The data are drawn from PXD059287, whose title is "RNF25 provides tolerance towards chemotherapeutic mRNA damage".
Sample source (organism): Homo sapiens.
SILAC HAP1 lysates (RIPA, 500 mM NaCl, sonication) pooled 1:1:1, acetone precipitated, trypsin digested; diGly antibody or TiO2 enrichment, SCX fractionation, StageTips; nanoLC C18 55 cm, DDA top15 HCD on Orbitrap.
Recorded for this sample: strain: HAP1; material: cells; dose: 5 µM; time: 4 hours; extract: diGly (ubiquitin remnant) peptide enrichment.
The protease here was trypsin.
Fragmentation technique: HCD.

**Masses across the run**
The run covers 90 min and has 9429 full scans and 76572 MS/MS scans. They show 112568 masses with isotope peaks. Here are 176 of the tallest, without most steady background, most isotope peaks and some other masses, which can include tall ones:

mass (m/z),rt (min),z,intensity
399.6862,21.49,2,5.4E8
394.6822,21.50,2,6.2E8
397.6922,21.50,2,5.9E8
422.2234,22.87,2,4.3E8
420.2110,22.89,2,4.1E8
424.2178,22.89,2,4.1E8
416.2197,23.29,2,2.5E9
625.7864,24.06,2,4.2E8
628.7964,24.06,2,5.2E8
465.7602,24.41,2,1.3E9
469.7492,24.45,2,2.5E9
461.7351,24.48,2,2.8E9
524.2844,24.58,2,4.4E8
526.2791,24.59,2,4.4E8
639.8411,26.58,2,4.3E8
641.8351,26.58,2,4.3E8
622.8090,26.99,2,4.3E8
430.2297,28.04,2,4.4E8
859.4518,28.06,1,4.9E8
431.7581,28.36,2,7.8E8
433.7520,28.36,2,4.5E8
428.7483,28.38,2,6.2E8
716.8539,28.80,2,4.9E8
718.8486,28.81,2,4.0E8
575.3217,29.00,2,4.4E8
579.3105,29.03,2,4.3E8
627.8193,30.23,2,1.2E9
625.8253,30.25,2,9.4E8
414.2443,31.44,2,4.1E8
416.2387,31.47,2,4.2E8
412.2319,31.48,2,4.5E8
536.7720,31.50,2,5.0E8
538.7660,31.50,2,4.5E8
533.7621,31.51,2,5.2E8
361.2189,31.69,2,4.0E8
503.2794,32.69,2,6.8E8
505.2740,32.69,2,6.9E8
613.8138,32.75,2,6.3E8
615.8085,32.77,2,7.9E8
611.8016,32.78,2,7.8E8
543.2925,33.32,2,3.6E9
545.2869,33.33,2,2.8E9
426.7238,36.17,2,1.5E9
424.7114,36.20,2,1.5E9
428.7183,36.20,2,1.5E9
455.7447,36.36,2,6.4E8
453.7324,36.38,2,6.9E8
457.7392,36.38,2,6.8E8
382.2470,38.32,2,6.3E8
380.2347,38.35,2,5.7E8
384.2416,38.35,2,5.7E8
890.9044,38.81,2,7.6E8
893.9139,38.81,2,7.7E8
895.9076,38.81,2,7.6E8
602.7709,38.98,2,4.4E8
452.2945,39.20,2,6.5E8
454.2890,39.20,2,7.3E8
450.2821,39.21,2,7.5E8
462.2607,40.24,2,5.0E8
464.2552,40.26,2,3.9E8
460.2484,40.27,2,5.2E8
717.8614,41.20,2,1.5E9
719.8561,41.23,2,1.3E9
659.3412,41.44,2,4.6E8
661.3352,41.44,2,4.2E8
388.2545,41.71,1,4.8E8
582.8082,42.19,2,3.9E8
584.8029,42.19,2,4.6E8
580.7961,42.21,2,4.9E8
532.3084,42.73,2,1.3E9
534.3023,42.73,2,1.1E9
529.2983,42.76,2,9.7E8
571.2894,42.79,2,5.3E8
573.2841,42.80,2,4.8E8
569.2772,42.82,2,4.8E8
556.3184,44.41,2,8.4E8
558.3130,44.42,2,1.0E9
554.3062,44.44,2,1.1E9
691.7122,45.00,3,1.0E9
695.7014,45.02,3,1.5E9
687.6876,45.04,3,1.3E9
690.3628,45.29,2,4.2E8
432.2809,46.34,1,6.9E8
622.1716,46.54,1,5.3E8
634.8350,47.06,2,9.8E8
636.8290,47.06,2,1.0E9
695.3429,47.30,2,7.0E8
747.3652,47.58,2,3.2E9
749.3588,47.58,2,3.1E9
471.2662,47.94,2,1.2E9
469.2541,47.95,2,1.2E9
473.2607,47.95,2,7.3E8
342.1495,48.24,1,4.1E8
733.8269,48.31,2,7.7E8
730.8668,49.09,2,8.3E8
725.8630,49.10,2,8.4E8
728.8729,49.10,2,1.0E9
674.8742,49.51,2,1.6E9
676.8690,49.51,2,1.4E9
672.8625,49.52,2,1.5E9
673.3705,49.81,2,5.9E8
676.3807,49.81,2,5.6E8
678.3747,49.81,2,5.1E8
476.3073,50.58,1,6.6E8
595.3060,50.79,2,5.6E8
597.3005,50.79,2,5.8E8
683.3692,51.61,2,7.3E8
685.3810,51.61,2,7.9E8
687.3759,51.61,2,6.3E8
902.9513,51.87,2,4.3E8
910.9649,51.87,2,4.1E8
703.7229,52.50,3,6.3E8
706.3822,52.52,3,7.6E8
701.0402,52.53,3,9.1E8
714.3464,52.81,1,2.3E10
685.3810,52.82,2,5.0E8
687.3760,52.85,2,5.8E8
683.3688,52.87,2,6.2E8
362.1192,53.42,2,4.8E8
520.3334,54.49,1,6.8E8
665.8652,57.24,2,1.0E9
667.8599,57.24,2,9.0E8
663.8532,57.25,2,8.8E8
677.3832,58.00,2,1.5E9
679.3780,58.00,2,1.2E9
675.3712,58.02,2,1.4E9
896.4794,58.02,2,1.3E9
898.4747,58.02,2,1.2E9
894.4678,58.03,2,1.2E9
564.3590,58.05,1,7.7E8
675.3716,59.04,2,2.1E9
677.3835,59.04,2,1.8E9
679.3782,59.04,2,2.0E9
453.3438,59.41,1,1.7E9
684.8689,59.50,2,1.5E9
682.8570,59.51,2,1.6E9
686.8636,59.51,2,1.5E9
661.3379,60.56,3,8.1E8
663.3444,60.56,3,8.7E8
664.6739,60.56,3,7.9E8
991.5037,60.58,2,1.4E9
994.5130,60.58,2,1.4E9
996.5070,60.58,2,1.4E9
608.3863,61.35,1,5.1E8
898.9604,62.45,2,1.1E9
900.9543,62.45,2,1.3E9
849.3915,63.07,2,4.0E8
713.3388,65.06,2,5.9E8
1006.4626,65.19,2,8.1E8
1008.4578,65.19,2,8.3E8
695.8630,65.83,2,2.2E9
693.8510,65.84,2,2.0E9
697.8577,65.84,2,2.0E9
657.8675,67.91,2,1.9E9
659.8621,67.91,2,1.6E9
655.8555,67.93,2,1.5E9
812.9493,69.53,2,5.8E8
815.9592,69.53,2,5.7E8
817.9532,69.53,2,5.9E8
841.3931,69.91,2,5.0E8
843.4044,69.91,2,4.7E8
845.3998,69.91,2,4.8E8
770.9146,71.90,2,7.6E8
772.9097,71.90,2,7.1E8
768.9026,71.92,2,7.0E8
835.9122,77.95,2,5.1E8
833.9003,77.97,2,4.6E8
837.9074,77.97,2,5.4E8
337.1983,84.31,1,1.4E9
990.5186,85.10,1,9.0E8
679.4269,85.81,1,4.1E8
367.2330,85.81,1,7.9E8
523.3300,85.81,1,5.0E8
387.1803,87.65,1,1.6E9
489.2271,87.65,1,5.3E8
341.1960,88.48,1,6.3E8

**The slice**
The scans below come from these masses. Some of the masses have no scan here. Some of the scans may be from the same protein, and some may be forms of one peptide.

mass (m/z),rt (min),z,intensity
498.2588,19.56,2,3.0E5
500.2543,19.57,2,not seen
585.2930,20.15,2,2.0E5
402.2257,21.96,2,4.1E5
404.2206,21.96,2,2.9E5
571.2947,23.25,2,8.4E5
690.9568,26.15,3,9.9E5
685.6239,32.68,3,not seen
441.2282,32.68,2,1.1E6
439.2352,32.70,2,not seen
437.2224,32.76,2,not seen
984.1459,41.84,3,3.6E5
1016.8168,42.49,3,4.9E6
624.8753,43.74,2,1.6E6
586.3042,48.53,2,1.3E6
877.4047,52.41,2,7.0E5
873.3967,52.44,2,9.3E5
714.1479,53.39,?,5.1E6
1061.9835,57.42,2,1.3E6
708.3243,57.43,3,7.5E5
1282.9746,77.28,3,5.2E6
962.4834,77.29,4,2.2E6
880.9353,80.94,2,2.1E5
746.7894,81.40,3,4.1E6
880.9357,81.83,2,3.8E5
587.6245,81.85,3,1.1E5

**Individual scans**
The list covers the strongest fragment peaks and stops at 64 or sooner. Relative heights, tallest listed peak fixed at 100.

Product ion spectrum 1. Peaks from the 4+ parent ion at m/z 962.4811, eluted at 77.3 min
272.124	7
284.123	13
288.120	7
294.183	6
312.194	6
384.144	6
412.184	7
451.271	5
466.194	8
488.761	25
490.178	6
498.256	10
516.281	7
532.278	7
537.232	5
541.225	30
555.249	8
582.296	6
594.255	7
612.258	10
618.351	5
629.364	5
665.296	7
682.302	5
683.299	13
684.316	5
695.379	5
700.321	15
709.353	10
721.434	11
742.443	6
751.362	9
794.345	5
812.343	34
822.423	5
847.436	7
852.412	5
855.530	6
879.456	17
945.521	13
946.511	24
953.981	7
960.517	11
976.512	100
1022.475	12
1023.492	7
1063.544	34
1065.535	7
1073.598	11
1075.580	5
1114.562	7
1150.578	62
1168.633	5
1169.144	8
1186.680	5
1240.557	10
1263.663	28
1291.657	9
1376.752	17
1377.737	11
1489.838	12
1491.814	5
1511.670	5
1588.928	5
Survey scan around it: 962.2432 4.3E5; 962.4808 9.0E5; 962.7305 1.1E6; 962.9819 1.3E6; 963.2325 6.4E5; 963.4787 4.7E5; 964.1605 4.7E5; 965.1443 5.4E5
Plausible peptides:
  EAAPDAGAEPITADSDPAYSSK[GG]VLLLSSPGLEELYR, probability 90%
Peak labels: {"272.124": "b3", "284.123": "int APD", "288.120": "int TAD", "294.183": "int PIT-H2O", "312.194": "int PIT", "412.184": "int PDAGA", "451.271": "y3", "466.194": "b5-H2O", "488.761": "y8++", "498.256": "int PITAD", "516.281": "int SSK[GG]V", "532.278": "y9++", "537.232": "b6-H2O", "541.225": "int PDAGAE", "555.249": "b6", "594.255": "b7-H2O", "612.258": "b7", "665.296": "b8-H2O", "683.299": "b8", "709.353": "y5", "794.345": "b9-H2O", "812.343": "b9", "822.423": "y6", "879.456": "y7", "976.512": "y8", "1022.475": "b11", "1063.544": "y9", "1075.580": "y18-H2O++", "1150.578": "y10", "1168.633": "y20++", "1169.144": "y20++ M+1", "1263.663": "y11", "1376.752": "y12", "1489.838": "y13", "1511.670": "b16"}

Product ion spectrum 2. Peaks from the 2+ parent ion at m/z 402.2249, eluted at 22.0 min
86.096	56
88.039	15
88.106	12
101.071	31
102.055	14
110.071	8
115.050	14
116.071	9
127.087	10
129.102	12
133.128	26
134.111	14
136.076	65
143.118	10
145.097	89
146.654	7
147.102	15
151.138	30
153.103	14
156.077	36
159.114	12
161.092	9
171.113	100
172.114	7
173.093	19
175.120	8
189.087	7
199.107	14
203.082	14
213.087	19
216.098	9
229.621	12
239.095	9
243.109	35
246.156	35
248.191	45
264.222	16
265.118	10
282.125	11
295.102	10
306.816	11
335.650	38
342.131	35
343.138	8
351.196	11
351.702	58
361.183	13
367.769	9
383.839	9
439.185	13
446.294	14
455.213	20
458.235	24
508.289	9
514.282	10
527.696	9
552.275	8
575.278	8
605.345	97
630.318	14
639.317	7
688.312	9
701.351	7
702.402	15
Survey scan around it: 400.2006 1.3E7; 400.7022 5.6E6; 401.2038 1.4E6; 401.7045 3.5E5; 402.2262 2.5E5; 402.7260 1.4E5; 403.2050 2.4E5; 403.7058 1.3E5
Plausible peptides:
  TPPDEIK[Label:2H(4)], probability 99%
Peak labels: {"86.096": "immonium L/I", "88.039": "immonium D", "102.055": "immonium E", "133.128": "y1-H2O", "134.111": "y1-NH3", "151.138": "y1", "171.113": "a2", "172.114": "a2 M+1", "199.107": "b2", "264.222": "y2", "342.131": "int PDE", "351.702": "y6++", "439.185": "int PPDE", "455.213": "int PDEI", "508.289": "y4", "605.345": "y5", "702.402": "y6"}

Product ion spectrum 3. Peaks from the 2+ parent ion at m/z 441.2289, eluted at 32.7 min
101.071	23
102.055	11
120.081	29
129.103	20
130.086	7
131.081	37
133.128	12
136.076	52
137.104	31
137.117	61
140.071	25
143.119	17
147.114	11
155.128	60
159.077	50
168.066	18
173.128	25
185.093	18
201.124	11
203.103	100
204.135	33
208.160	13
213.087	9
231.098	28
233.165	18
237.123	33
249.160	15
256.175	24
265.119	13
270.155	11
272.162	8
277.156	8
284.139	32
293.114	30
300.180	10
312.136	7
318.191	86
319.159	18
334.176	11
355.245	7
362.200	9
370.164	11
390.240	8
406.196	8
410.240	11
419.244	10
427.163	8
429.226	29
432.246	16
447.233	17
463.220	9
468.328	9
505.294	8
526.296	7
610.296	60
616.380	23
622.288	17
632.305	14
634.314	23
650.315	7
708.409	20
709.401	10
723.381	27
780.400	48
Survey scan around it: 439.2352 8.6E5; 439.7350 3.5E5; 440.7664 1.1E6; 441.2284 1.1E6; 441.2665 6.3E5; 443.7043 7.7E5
Plausible peptides:
  TGLYEYK[Label:13C(6)15N(2)], probability 99%
Peak labels: {"102.055": "immonium E", "131.081": "a2", "136.076": "immonium Y", "137.117": "y1-H2O", "155.128": "y1", "159.077": "b2", "272.162": "b3", "300.180": "y2-H2O", "318.191": "y2", "334.176": "int GLY", "406.196": "int LYE", "429.226": "y3-H2O", "447.233": "y3", "463.220": "int GLYE", "610.296": "y4", "723.381": "y5", "780.400": "y6"}

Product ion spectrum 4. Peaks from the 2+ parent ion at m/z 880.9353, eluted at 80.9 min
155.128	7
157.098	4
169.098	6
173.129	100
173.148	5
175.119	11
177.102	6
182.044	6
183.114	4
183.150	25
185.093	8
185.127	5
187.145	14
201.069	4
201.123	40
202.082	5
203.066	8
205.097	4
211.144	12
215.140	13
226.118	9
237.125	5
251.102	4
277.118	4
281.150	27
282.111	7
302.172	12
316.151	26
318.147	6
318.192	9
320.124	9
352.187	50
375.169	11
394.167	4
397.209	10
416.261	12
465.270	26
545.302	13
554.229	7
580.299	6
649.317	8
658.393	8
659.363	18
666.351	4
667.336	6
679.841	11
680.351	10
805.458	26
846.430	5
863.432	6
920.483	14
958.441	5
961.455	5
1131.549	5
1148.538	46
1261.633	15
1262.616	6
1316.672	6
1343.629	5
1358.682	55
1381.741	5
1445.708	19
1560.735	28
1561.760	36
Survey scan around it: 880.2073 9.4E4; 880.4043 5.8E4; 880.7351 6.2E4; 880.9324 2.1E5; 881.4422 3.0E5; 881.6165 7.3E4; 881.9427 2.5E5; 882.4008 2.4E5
Plausible peptides:
  TVDSPIC[+125.0477]DFLELQR, probability 90%
Peak labels: {"157.098": "int SP-CO", "173.129": "a2", "175.119": "y1", "183.114": "b2-H2O", "183.150": "int PI-CO", "185.093": "int SP", "201.123": "b2", "203.066": "int DS", "211.144": "int PI", "316.151": "b3", "416.261": "y3", "545.302": "y4", "554.229": "int PIC[+125.0477]D", "658.393": "y5", "679.841": "y10++", "805.458": "y6", "920.483": "y7", "1148.538": "y8", "1261.633": "y9", "1358.682": "y10", "1445.708": "y11", "1560.735": "y12"}

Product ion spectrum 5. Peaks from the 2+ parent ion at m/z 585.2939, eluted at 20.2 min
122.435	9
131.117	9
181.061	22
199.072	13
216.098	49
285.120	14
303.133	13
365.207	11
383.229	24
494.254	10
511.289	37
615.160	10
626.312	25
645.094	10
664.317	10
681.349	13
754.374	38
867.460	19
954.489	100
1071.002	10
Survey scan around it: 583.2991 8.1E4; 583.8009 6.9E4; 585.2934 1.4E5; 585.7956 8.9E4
Plausible peptides:
  SQSLQDQPTR[Label:13C(6)15N(4)], probability 99%
Peak labels: {"199.072": "b2-NH3", "216.098": "b2", "285.120": "b3-H2O", "303.133": "b3", "383.229": "y3", "494.254": "y4-NH3", "511.289": "y4", "626.312": "y5", "754.374": "y6", "867.460": "y7", "954.489": "y8"}

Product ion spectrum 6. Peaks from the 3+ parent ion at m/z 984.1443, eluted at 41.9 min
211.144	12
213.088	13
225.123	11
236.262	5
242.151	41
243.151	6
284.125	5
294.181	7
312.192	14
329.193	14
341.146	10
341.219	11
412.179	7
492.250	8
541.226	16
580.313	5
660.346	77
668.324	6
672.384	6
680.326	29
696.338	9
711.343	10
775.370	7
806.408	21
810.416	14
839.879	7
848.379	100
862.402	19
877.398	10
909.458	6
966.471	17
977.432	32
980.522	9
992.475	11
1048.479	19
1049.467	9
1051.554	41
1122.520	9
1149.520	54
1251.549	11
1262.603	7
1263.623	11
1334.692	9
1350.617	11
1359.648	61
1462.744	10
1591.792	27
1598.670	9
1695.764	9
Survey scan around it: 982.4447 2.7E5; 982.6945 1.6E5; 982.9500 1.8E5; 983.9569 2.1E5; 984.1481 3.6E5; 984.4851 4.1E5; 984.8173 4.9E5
Plausible peptides:
  IQVSSEK[Label:13C(6)15N(2)]EAAPDAGAEPITADSDPAYSSK[Label:13C(6)15N(2)], probability 99%
Peak labels: {"211.144": "int PI", "213.088": "int PD", "225.123": "b2-NH3", "242.151": "b2", "284.125": "int APD", "294.181": "int PIT-H2O", "312.192": "int PIT", "329.193": "y3", "341.146": "int PDAG", "341.219": "b3", "492.250": "y4", "541.226": "int PDAGAE", "660.346": "y6", "680.326": "y13++", "696.338": "b14++", "775.370": "y7", "862.402": "y8", "977.432": "y9", "980.522": "b9", "1048.479": "y10", "1051.554": "b10", "1149.520": "y11", "1262.603": "y12", "1263.623": "b12", "1334.692": "b13", "1359.648": "y13", "1462.744": "b15", "1591.792": "b16"}

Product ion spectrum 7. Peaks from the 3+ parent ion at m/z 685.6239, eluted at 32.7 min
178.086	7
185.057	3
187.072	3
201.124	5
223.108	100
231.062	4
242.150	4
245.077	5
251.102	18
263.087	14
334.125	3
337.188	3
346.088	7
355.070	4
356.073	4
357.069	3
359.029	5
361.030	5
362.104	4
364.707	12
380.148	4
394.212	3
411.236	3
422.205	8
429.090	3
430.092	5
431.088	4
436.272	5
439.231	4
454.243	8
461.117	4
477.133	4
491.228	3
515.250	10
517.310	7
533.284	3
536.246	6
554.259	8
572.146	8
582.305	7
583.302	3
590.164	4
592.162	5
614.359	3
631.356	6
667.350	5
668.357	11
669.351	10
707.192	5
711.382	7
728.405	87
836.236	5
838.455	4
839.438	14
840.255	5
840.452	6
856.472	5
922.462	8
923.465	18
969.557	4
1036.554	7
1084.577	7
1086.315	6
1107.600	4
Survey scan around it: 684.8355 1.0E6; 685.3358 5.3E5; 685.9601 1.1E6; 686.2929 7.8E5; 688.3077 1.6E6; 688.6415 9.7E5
Plausible peptides:
  SYEDDDDMDLQPNK[GG]QK, probability 80%
  SYEDDDDMDLQPNKQK[GG], probability 20%
Peak labels, taking the likeliest candidate: {"223.108": "a2", "231.062": "int DD", "242.150": "int LQ", "245.077": "int ED", "251.102": "b2", "346.088": "int DDD", "362.104": "int DDM", "364.707": "y5++", "380.148": "b3", "454.243": "int PNK[GG]", "461.117": "int DDDD", "477.133": "int DDDM", "517.310": "y3", "582.305": "int QPNK[GG]", "631.356": "y4", "711.382": "y5-NH3", "728.405": "y5", "839.438": "y6-NH3", "840.255": "b7", "856.472": "y6", "969.557": "y7", "1084.577": "y8", "1086.315": "b9"}

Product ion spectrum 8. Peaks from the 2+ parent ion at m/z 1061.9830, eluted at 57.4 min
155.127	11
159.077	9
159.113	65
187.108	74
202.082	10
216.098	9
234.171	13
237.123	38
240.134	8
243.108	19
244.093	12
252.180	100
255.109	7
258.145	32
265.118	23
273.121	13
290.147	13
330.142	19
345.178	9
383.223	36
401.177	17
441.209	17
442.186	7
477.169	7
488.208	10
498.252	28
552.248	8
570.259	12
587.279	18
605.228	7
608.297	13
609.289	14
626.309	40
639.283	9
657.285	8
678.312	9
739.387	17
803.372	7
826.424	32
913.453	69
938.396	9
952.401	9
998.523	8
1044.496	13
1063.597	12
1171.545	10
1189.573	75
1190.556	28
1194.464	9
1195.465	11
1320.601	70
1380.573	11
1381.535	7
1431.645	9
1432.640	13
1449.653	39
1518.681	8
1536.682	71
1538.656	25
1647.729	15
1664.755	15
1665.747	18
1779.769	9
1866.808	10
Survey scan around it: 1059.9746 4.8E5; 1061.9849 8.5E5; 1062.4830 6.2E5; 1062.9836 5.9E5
Plausible peptides:
  SVASNQSEMEFSSLQDMPK[Label:13C(6)15N(2)], probability 99%
Peak labels: {"155.127": "y1", "159.077": "int AS", "159.113": "a2", "187.108": "b2", "202.082": "int SN", "216.098": "int QS", "234.171": "y2-H2O", "240.134": "b3-H2O", "243.108": "int NQ", "244.093": "int QD", "252.180": "y2", "255.109": "int ASN-H2O", "258.145": "b3", "273.121": "int ASN", "330.142": "int SNQ", "345.178": "b4", "383.223": "y3", "401.177": "int ASNQ", "441.209": "b5-H2O", "477.169": "int SEME", "498.252": "y4", "570.259": "b6-NH3", "587.279": "b6", "608.297": "y5-H2O", "609.289": "y5-NH3", "626.309": "y5", "657.285": "b7-NH3", "739.387": "y6", "826.424": "y7", "913.453": "y8", "1171.545": "y10-H2O", "1189.573": "y10", "1320.601": "y11", "1431.645": "y12-H2O", "1432.640": "y12-NH3", "1449.653": "y12", "1518.681": "y13-H2O", "1536.682": "y13", "1647.729": "y14-NH3", "1664.755": "y14", "1665.747": "y14 M+1"}

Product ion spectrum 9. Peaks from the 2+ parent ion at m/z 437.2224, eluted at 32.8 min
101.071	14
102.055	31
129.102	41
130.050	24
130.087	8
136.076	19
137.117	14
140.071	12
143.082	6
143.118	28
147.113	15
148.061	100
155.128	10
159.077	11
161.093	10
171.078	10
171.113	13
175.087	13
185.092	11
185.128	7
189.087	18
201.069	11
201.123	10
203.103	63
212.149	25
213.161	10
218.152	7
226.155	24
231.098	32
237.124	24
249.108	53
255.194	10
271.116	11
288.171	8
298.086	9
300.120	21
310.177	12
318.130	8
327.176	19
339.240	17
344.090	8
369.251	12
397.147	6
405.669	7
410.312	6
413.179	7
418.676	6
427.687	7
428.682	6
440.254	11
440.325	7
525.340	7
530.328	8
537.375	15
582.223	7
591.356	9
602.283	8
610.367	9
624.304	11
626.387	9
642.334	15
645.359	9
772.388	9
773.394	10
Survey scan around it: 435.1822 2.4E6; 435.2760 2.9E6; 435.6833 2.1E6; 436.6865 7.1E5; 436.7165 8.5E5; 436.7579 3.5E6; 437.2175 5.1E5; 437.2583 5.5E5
Relative to scan 3, this peptide measures about 8.01 Da lighter. Recurring here: scan 3's b2. Moved by the same mass: scan 3's y1 to 147.113, y2 to 310.177, y4 to 602.283, y6 to 772.388.
Plausible peptides:
  TGLYEYK, probability 90%
Peak labels: {"102.055": "immonium E", "129.102": "y1-H2O", "130.087": "y1-NH3", "136.076": "immonium Y", "147.113": "y1", "159.077": "b2", "310.177": "y2", "602.283": "y4", "772.388": "y6"}

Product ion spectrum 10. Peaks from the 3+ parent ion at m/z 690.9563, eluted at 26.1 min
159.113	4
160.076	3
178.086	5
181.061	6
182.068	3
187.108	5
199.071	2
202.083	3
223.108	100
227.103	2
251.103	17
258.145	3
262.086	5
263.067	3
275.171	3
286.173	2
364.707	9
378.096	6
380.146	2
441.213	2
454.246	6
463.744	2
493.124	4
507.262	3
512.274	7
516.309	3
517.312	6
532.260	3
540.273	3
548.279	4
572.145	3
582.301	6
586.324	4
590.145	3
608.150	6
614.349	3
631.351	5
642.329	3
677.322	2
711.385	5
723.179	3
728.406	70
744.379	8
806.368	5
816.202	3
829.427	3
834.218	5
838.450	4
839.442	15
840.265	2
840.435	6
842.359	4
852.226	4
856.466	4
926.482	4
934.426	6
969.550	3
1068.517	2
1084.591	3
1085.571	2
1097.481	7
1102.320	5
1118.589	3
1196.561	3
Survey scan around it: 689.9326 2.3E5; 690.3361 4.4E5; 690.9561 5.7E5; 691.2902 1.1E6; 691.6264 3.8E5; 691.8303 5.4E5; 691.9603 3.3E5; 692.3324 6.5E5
Plausible peptides:
  SYEDDDDM[Oxidation]DLQPNK[GG]QK, probability 99%
Peak labels: {"223.108": "a2", "251.103": "b2", "258.145": "y2-NH3", "275.171": "y2", "364.707": "y5++", "378.096": "int DDM[Oxidation]", "380.146": "b3", "493.124": "int DDDM[Oxidation]", "517.312": "y3", "582.301": "int QPNK[GG]", "631.351": "y4", "711.385": "y5-NH3", "728.406": "y5", "839.442": "y6-NH3", "840.265": "b7", "856.466": "y6", "969.550": "y7", "1102.320": "b9"}
Apparently also in the isolation window: SVVYQETNGETR/2 at m/z 691.83, with b2 187.108, y6 677.322, y7 806.368, y8 934.426, y9 1097.481, y10 1196.561

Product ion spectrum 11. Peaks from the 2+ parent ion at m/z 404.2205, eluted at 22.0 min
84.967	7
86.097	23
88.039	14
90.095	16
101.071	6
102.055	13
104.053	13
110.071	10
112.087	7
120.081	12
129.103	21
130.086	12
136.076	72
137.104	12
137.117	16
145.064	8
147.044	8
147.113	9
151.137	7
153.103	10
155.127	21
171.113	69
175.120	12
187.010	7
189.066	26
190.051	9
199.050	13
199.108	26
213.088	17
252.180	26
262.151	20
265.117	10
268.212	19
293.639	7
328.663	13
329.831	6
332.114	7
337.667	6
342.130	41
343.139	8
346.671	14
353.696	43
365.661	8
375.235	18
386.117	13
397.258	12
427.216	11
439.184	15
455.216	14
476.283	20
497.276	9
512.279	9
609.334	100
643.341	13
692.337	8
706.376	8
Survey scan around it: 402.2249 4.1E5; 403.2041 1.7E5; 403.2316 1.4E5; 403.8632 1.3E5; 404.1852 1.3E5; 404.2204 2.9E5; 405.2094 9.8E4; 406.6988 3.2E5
Against scan 2, this peptide measures about 3.99 Da heavier. Shared peaks include that scan's b2. Shifted by that mass, divided by the ion's charge: scan 2's y1 to 155.127, y2 to 268.212, y4 to 512.279, y5 to 609.334, y6++ to 353.696.
Plausible peptides:
  TPPDEIK[Label:13C(6)15N(2)], probability 99%
Peak labels: {"86.097": "immonium L/I", "88.039": "immonium D", "102.055": "immonium E", "137.117": "y1-H2O", "155.127": "y1", "171.113": "a2", "199.108": "b2", "268.212": "y2", "342.130": "int PDE", "353.696": "y6++", "397.258": "y3", "439.184": "int PPDE", "455.216": "int PDEI", "512.279": "y4", "609.334": "y5", "706.376": "y6"}

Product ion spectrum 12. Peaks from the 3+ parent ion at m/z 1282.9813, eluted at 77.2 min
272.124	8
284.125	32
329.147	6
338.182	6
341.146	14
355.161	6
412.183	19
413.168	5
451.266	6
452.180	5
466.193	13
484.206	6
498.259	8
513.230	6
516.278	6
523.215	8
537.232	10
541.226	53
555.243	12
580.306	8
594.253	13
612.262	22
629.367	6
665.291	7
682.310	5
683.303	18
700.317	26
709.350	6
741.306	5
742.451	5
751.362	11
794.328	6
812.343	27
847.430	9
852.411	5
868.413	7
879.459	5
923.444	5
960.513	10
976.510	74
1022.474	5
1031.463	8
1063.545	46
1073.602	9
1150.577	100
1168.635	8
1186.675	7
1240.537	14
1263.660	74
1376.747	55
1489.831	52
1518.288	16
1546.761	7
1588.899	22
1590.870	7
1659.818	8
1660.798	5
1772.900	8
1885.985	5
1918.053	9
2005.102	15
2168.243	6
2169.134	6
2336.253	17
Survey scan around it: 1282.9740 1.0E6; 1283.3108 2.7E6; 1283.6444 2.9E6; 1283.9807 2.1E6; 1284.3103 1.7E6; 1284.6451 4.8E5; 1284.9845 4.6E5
The same neutral mass as scan 1, at another charge and at about the same time. Shared peaks include scan 1's y7, y8, y9, y10, y11, y12, y13 and y20++.
Plausible peptides:
  EAAPDAGAEPITADSDPAYSSK[GG]VLLLSSPGLEELYR, probability 90%
Peak labels: {"272.124": "b3", "284.125": "int APD", "329.147": "int AGAE", "338.182": "y2", "341.146": "int PDAG", "355.161": "int AAPD", "412.183": "int PDAGA", "451.266": "y3", "466.193": "b5-H2O", "484.206": "b5", "498.259": "int PITAD", "516.278": "int SSK[GG]V", "537.232": "b6-H2O", "541.226": "int PDAGAE", "555.243": "b6", "580.306": "y4", "594.253": "b7-H2O", "612.262": "b7", "665.291": "b8-H2O", "683.303": "b8", "709.350": "y5", "794.328": "b9-H2O", "812.343": "b9", "879.459": "y7", "976.510": "y8", "1022.474": "b11", "1063.545": "y9", "1150.577": "y10", "1168.635": "y20++", "1263.660": "y11", "1376.747": "y12", "1489.831": "y13", "1518.288": "y27++", "1588.899": "y14", "1918.053": "y16", "2005.102": "y17", "2336.253": "y20"}

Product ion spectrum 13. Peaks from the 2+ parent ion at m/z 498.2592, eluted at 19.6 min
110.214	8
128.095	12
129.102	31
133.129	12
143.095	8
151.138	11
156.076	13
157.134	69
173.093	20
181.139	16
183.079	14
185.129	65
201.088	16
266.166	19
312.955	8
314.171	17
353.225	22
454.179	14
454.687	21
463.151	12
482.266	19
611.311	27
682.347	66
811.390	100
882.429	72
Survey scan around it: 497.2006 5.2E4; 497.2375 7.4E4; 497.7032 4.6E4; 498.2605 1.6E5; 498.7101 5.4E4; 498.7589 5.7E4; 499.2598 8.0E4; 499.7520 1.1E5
Plausible peptides:
  LAEAEETAR[Label:13C(6)], probability 99%
Peak labels: {"157.134": "a2", "173.093": "int TA", "181.139": "y1", "183.079": "int AE-H2O", "185.129": "b2", "201.088": "int AE", "314.171": "b3", "353.225": "y3", "482.266": "y4", "611.311": "y5", "682.347": "y6", "811.390": "y7", "882.429": "y8"}

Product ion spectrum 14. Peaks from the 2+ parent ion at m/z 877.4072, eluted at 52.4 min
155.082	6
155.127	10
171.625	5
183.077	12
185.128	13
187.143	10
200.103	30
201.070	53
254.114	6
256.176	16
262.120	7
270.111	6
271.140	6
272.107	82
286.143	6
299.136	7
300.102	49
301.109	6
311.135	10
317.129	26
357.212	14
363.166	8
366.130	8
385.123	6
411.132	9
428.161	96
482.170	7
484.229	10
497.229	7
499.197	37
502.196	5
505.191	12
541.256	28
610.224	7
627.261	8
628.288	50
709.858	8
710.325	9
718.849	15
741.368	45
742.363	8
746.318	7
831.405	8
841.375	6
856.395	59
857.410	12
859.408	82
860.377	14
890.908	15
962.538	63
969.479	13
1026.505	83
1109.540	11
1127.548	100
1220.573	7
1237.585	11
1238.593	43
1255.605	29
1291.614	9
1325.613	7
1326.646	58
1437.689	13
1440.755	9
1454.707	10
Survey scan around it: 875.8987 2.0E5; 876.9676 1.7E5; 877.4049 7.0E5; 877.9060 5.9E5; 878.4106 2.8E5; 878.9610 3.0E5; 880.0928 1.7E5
Plausible peptides:
  C[+125.0477]AQAQTGIDLSGC[+125.0477]TK[+8.0142], probability 90%
Peak labels: {"155.127": "y1", "200.103": "int AQ", "201.070": "a1", "256.176": "y2", "271.140": "int AQA", "272.107": "a2", "300.102": "b2", "411.132": "b3-NH3", "428.161": "b3", "482.170": "b4-NH3", "484.229": "y3", "499.197": "b4", "541.256": "y4", "610.224": "b5-NH3", "627.261": "b5", "628.288": "y5", "718.849": "y13-H2O++", "741.368": "y6", "856.395": "y7", "969.479": "y8", "1026.505": "y9", "1109.540": "y10-H2O", "1127.548": "y10", "1237.585": "y11-H2O", "1238.593": "y11-NH3", "1255.605": "y11", "1326.646": "y12", "1437.689": "y13-NH3", "1454.707": "y13"}

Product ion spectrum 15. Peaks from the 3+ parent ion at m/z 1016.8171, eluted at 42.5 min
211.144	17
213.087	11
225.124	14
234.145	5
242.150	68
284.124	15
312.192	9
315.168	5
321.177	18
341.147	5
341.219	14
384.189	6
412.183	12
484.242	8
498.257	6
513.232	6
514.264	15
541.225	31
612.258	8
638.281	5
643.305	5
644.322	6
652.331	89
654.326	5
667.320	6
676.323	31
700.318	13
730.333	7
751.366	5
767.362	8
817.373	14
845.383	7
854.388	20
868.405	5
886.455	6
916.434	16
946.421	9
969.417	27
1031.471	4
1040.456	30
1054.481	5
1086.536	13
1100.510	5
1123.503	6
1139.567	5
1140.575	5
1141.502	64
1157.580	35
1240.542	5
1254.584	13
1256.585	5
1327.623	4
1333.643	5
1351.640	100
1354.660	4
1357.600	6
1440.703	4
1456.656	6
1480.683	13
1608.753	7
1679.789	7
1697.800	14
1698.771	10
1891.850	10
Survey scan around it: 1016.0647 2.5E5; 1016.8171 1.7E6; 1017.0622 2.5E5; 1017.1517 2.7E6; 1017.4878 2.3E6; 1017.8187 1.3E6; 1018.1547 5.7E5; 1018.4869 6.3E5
Plausible peptides:
  IQVSSEK[GG]EAAPDAGAEPITADSDPAYSSK, probability 99%
Peak labels: {"211.144": "int PI", "213.087": "int PD", "225.124": "b2-NH3", "234.145": "y2", "242.150": "b2", "284.124": "int APD", "312.192": "int PIT", "315.168": "int QVS", "321.177": "y3", "341.147": "int PDAG", "341.219": "b3", "412.183": "int PDAGA", "484.242": "y4", "498.257": "b5-NH3", "514.264": "int K[GG]EAA", "541.225": "int PDAGAE", "644.322": "b6", "652.331": "y6", "667.320": "y13-H2O++", "676.323": "y13++", "767.362": "y7", "854.388": "y8", "886.455": "b7", "969.417": "y9", "1040.456": "y10", "1086.536": "b9", "1123.503": "y11-H2O", "1139.567": "b10-H2O", "1140.575": "b10-H2O M+1", "1141.502": "y11", "1157.580": "b10", "1254.584": "y12", "1351.640": "y13", "1440.703": "b13", "1480.683": "y14", "1608.753": "y16", "1679.789": "y17", "1697.800": "b16", "1891.850": "y19"}

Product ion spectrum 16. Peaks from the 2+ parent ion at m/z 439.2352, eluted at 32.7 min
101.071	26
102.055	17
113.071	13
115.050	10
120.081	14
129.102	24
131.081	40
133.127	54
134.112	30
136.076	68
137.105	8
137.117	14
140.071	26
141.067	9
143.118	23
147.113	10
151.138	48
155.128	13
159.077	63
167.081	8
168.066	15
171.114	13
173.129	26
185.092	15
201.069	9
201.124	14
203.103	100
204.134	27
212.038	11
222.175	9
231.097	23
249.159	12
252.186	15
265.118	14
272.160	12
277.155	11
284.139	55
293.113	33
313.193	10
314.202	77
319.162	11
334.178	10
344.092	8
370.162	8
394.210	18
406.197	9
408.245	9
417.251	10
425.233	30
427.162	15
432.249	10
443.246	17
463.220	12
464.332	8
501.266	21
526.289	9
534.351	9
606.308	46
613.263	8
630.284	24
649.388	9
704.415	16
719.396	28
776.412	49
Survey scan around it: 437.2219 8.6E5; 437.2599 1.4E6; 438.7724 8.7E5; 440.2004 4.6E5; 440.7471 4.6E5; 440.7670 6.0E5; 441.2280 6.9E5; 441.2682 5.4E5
Compared with scan 9, this peptide measures about 4.03 Da heavier. Shared peaks include that scan's b2. Shifted by that mass: scan 9's y1 to 151.138, y2 to 314.202, y4 to 606.308, y6 to 776.412.
Plausible peptides:
  TGLYEYK[Label:2H(4)], probability 99%
Peak labels: {"102.055": "immonium E", "131.081": "a2", "133.127": "y1-H2O", "134.112": "y1-NH3", "136.076": "immonium Y", "141.067": "b2-H2O", "151.138": "y1", "159.077": "b2", "272.160": "b3", "314.202": "y2", "334.178": "int GLY", "406.197": "int LYE", "425.233": "y3-H2O", "443.246": "y3", "463.220": "int GLYE", "606.308": "y4", "719.396": "y5", "776.412": "y6"}

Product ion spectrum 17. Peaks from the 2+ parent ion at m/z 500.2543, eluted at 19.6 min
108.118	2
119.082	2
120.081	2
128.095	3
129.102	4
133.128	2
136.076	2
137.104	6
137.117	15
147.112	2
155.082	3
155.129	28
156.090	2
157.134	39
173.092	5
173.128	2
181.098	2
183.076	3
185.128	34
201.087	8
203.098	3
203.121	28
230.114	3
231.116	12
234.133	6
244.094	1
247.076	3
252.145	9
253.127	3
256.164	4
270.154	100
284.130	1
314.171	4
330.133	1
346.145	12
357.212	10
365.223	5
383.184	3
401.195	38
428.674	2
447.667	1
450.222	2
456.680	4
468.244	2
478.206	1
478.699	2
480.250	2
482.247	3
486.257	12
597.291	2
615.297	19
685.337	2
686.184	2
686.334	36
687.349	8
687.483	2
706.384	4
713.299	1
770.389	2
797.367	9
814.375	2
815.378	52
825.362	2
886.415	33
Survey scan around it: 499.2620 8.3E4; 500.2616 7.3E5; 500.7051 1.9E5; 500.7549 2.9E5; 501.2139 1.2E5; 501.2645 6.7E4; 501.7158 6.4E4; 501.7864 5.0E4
Against scan 13, the neutral mass is about 3.99 Da heavier. Recurring here: scan 13's b2 and b3. Shifted by that mass: scan 13's y3 to 357.212, y4 to 486.257, y5 to 615.297, y6 to 686.334, y8 to 886.415.
Plausible peptides:
  LAEAEETAR[Label:13C(6)15N(4)], probability 99%
Peak labels: {"155.082": "int TA-H2O", "157.134": "a2", "173.092": "int TA", "183.076": "int AE-H2O", "185.128": "b2", "201.087": "int AE", "256.164": "y2", "314.171": "b3", "357.212": "y3", "468.244": "y4-H2O", "486.257": "y4", "597.291": "y5-H2O", "615.297": "y5", "686.334": "y6", "797.367": "b8-H2O", "815.378": "b8", "886.415": "y8"}

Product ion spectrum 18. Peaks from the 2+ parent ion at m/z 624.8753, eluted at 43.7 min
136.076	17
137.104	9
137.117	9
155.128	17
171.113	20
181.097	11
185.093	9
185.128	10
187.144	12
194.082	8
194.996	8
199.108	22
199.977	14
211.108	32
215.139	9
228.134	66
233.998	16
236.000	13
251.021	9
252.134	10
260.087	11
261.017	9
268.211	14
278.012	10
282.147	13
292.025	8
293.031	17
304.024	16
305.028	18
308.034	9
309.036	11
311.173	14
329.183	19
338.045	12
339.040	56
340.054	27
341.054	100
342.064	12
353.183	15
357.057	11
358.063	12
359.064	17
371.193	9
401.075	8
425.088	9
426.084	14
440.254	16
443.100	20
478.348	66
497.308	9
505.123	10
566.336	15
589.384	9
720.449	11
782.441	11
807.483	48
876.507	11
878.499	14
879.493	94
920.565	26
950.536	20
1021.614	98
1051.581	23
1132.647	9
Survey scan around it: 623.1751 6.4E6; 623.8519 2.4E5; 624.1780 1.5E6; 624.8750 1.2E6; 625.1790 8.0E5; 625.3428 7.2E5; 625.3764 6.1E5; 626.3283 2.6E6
Plausible peptides:
  VQTLSNQPLLK[Label:13C(6)15N(2)], probability 99%
Peak labels: {"137.117": "y1-H2O", "155.128": "y1", "211.108": "b2-NH3", "228.134": "b2", "268.211": "y2", "311.173": "b3-H2O", "329.183": "b3", "478.348": "y4", "566.336": "y10-H2O++", "589.384": "y5-NH3", "720.449": "y6", "807.483": "y7", "920.565": "y8", "1021.614": "y9", "1132.647": "y10-NH3"}

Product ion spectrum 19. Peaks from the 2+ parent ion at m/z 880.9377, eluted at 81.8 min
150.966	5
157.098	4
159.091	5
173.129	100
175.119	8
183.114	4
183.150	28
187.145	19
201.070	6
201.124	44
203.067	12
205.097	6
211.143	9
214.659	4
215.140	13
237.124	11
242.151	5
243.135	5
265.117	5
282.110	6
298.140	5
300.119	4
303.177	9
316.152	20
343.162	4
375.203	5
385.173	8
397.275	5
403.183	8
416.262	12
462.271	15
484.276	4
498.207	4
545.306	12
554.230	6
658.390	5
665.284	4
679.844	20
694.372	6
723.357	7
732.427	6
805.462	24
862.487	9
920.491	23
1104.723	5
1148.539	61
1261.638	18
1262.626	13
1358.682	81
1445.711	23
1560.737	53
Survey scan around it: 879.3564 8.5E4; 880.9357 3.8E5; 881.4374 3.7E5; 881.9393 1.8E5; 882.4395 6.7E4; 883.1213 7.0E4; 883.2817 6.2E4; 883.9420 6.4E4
The same precursor as scan 4. Shared peaks include scan 4's y6, y7, y8, y9, y10, y10++, y11 and y12.
Plausible peptides:
  TVDSPIC[+125.0477]DFLELQR, probability 90%
Peak labels: {"173.129": "a2", "175.119": "y1", "183.114": "b2-H2O", "183.150": "int PI-CO", "201.124": "b2", "203.067": "int DS", "211.143": "int PI", "215.140": "int LE-CO", "242.151": "int LQ", "243.135": "int LE", "282.110": "int DSP-H2O", "298.140": "b3-H2O", "300.119": "int DSP", "303.177": "y2", "316.152": "b3", "385.173": "b4-H2O", "403.183": "b4", "416.262": "y3", "484.276": "int LELQ", "545.306": "y4", "554.230": "int PIC[+125.0477]D", "658.390": "y5", "679.844": "y10++", "723.357": "y11++", "805.462": "y6", "920.491": "y7", "1148.539": "y8", "1261.638": "y9", "1358.682": "y10", "1445.711": "y11", "1560.737": "y12"}

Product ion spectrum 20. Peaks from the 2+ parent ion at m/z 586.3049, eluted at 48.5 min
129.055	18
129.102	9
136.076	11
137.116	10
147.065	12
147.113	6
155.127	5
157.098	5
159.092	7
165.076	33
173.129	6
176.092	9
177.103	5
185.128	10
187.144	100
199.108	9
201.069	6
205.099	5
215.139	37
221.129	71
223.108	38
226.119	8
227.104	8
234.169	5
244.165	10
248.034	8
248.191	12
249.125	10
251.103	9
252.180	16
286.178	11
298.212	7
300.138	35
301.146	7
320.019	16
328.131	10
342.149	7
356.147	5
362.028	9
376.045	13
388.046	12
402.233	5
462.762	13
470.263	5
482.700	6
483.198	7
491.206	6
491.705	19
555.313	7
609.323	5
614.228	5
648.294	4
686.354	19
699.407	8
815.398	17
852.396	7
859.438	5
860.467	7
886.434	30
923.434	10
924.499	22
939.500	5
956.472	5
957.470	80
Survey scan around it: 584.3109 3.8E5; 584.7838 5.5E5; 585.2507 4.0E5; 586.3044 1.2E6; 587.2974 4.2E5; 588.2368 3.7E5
Plausible peptides:
  TLAAEMQELR[Label:13C(6)15N(4)], probability 99%
Peak labels: {"185.128": "y1", "187.144": "a2", "215.139": "b2", "286.178": "b3", "298.212": "y2", "555.313": "y4", "686.354": "y5", "815.398": "y6", "886.434": "y7", "957.470": "y8"}

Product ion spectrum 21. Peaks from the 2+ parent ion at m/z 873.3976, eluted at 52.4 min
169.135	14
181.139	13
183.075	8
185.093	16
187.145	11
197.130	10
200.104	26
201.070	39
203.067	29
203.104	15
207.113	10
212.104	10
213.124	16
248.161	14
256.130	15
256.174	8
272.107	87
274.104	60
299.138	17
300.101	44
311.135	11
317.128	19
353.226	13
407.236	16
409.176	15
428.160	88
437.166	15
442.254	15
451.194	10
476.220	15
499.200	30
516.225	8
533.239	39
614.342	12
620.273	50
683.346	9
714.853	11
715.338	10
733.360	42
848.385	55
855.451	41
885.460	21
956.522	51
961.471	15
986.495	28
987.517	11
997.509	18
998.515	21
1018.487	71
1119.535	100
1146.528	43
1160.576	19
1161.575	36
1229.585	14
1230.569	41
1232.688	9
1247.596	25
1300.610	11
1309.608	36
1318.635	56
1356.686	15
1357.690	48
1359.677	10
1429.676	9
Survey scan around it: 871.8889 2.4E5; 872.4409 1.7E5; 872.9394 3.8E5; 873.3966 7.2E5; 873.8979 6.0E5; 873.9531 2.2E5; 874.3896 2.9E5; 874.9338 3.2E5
Against scan 14, this peptide measures about 8.02 Da lighter. Recurring here: that scan's b2, b3 and b4. Shifted by that mass: scan 14's y2 to 248.161, y3 to 476.220, y4 to 533.239, y5 to 620.273, y6 to 733.360.
Plausible peptides:
  C[+125.0477]AQAQTGIDLSGC[+125.0477]TK, probability 90%
Peak labels: {"200.104": "int AQ", "201.070": "a1", "248.161": "y2", "272.107": "a2", "300.101": "b2", "428.160": "b3", "476.220": "y3", "499.200": "b4", "533.239": "y4", "620.273": "y5", "714.853": "y13-H2O++", "715.338": "y6-H2O", "733.360": "y6", "848.385": "y7", "961.471": "y8", "1018.487": "y9", "1119.535": "y10", "1229.585": "y11-H2O", "1230.569": "y11-NH3", "1247.596": "y11", "1300.610": "y12-H2O", "1318.635": "y12", "1429.676": "y13-NH3"}

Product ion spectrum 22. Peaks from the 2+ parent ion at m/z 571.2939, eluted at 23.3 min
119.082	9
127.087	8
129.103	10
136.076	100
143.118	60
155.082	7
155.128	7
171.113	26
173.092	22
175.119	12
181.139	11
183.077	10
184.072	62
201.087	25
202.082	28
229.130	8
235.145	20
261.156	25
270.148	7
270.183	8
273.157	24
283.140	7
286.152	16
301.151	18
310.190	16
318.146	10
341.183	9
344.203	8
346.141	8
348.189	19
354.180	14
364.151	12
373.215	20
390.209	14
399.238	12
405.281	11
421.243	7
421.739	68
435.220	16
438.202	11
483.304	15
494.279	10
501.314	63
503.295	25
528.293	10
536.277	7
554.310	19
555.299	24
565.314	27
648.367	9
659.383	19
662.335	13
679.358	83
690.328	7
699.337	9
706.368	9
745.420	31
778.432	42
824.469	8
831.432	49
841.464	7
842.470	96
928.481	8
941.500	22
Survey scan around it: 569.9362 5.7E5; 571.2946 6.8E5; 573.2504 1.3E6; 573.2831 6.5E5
Plausible peptides:
  EAYVNANQAR[Label:13C(6)], probability 90%
Peak labels: {"136.076": "immonium Y", "173.092": "a2", "181.139": "y1", "183.077": "b2-H2O", "201.087": "b2", "346.141": "b3-H2O", "364.151": "b3", "494.279": "y4", "565.314": "y5", "662.335": "y6-NH3", "679.358": "y6", "778.432": "y7", "941.500": "y8"}

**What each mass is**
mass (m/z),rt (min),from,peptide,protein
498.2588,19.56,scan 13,LAEAEETAR[Label:13C(6)],CCAR2
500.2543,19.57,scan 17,LAEAEETAR[Label:13C(6)15N(4)],CCAR2
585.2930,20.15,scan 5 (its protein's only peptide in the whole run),SQSLQDQPTR[Label:13C(6)15N(4)],MINK1 (rests on one peptide)
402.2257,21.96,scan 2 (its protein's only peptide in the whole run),TPPDEIK[Label:2H(4)],SCYL2 (rests on one peptide)
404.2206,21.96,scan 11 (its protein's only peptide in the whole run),TPPDEIK[Label:13C(6)15N(2)],SCYL2 (rests on one peptide)
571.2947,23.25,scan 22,EAYVNANQAR[Label:13C(6)],MCMBP
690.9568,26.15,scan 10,SYEDDDDM[Oxidation]DLQPNK[GG]QK,MCMBP
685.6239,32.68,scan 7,SYEDDDDMDLQPNK[GG]QK (site uncertain),MCMBP
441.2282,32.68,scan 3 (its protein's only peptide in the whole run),TGLYEYK[Label:13C(6)15N(2)],PCTP (rests on one peptide)
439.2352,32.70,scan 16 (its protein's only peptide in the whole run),TGLYEYK[Label:2H(4)],PCTP (rests on one peptide)
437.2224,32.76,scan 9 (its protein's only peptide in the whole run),TGLYEYK,PCTP (rests on one peptide)
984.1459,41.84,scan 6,IQVSSEK[Label:13C(6)15N(2)]EAAPDAGAEPITADSDPAYSSK[Label:13C(6)15N(2)],CCAR2
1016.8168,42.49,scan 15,IQVSSEK[GG]EAAPDAGAEPITADSDPAYSSK,CCAR2
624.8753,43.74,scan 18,VQTLSNQPLLK[Label:13C(6)15N(2)],CCAR2
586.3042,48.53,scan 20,TLAAEMQELR[Label:13C(6)15N(4)],CCAR2
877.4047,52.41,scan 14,C[+125.0477]AQAQTGIDLSGC[+125.0477]TK[+8.0142],CCAR2
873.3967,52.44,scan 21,C[+125.0477]AQAQTGIDLSGC[+125.0477]TK,CCAR2
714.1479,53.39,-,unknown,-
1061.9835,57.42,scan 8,SVASNQSEMEFSSLQDMPK[Label:13C(6)15N(2)],CCAR2
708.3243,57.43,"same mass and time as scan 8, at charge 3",SVASNQSEMEFSSLQDMPK[Label:13C(6)15N(2)],CCAR2
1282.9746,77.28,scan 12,EAAPDAGAEPITADSDPAYSSK[GG]VLLLSSPGLEELYR,CCAR2
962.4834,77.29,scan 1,EAAPDAGAEPITADSDPAYSSK[GG]VLLLSSPGLEELYR,CCAR2
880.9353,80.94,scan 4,TVDSPIC[+125.0477]DFLELQR,CCAR2
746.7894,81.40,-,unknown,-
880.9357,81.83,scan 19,TVDSPIC[+125.0477]DFLELQR,CCAR2
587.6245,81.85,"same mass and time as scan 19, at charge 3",TVDSPIC[+125.0477]DFLELQR,CCAR2

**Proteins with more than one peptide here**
- Scans 1, 4, 6, 8, 12, 13, 14, 15, 17, 18, 19, 20 and 21: 8 peptides of Cell cycle and apoptosis regulator protein 2 (CCAR2, Q8N163). These scans cover residues 113-123, 232-245, 281-323, 387-401, 675-693, 856-865 and 868-876 of its 923 residues.
- Scans 7, 10 and 22: 2 peptides of Mini-chromosome maintenance complex-binding protein (MCMBP, Q9BTE3). These scans cover residues 143-152 and 167-182 of its 642 residues.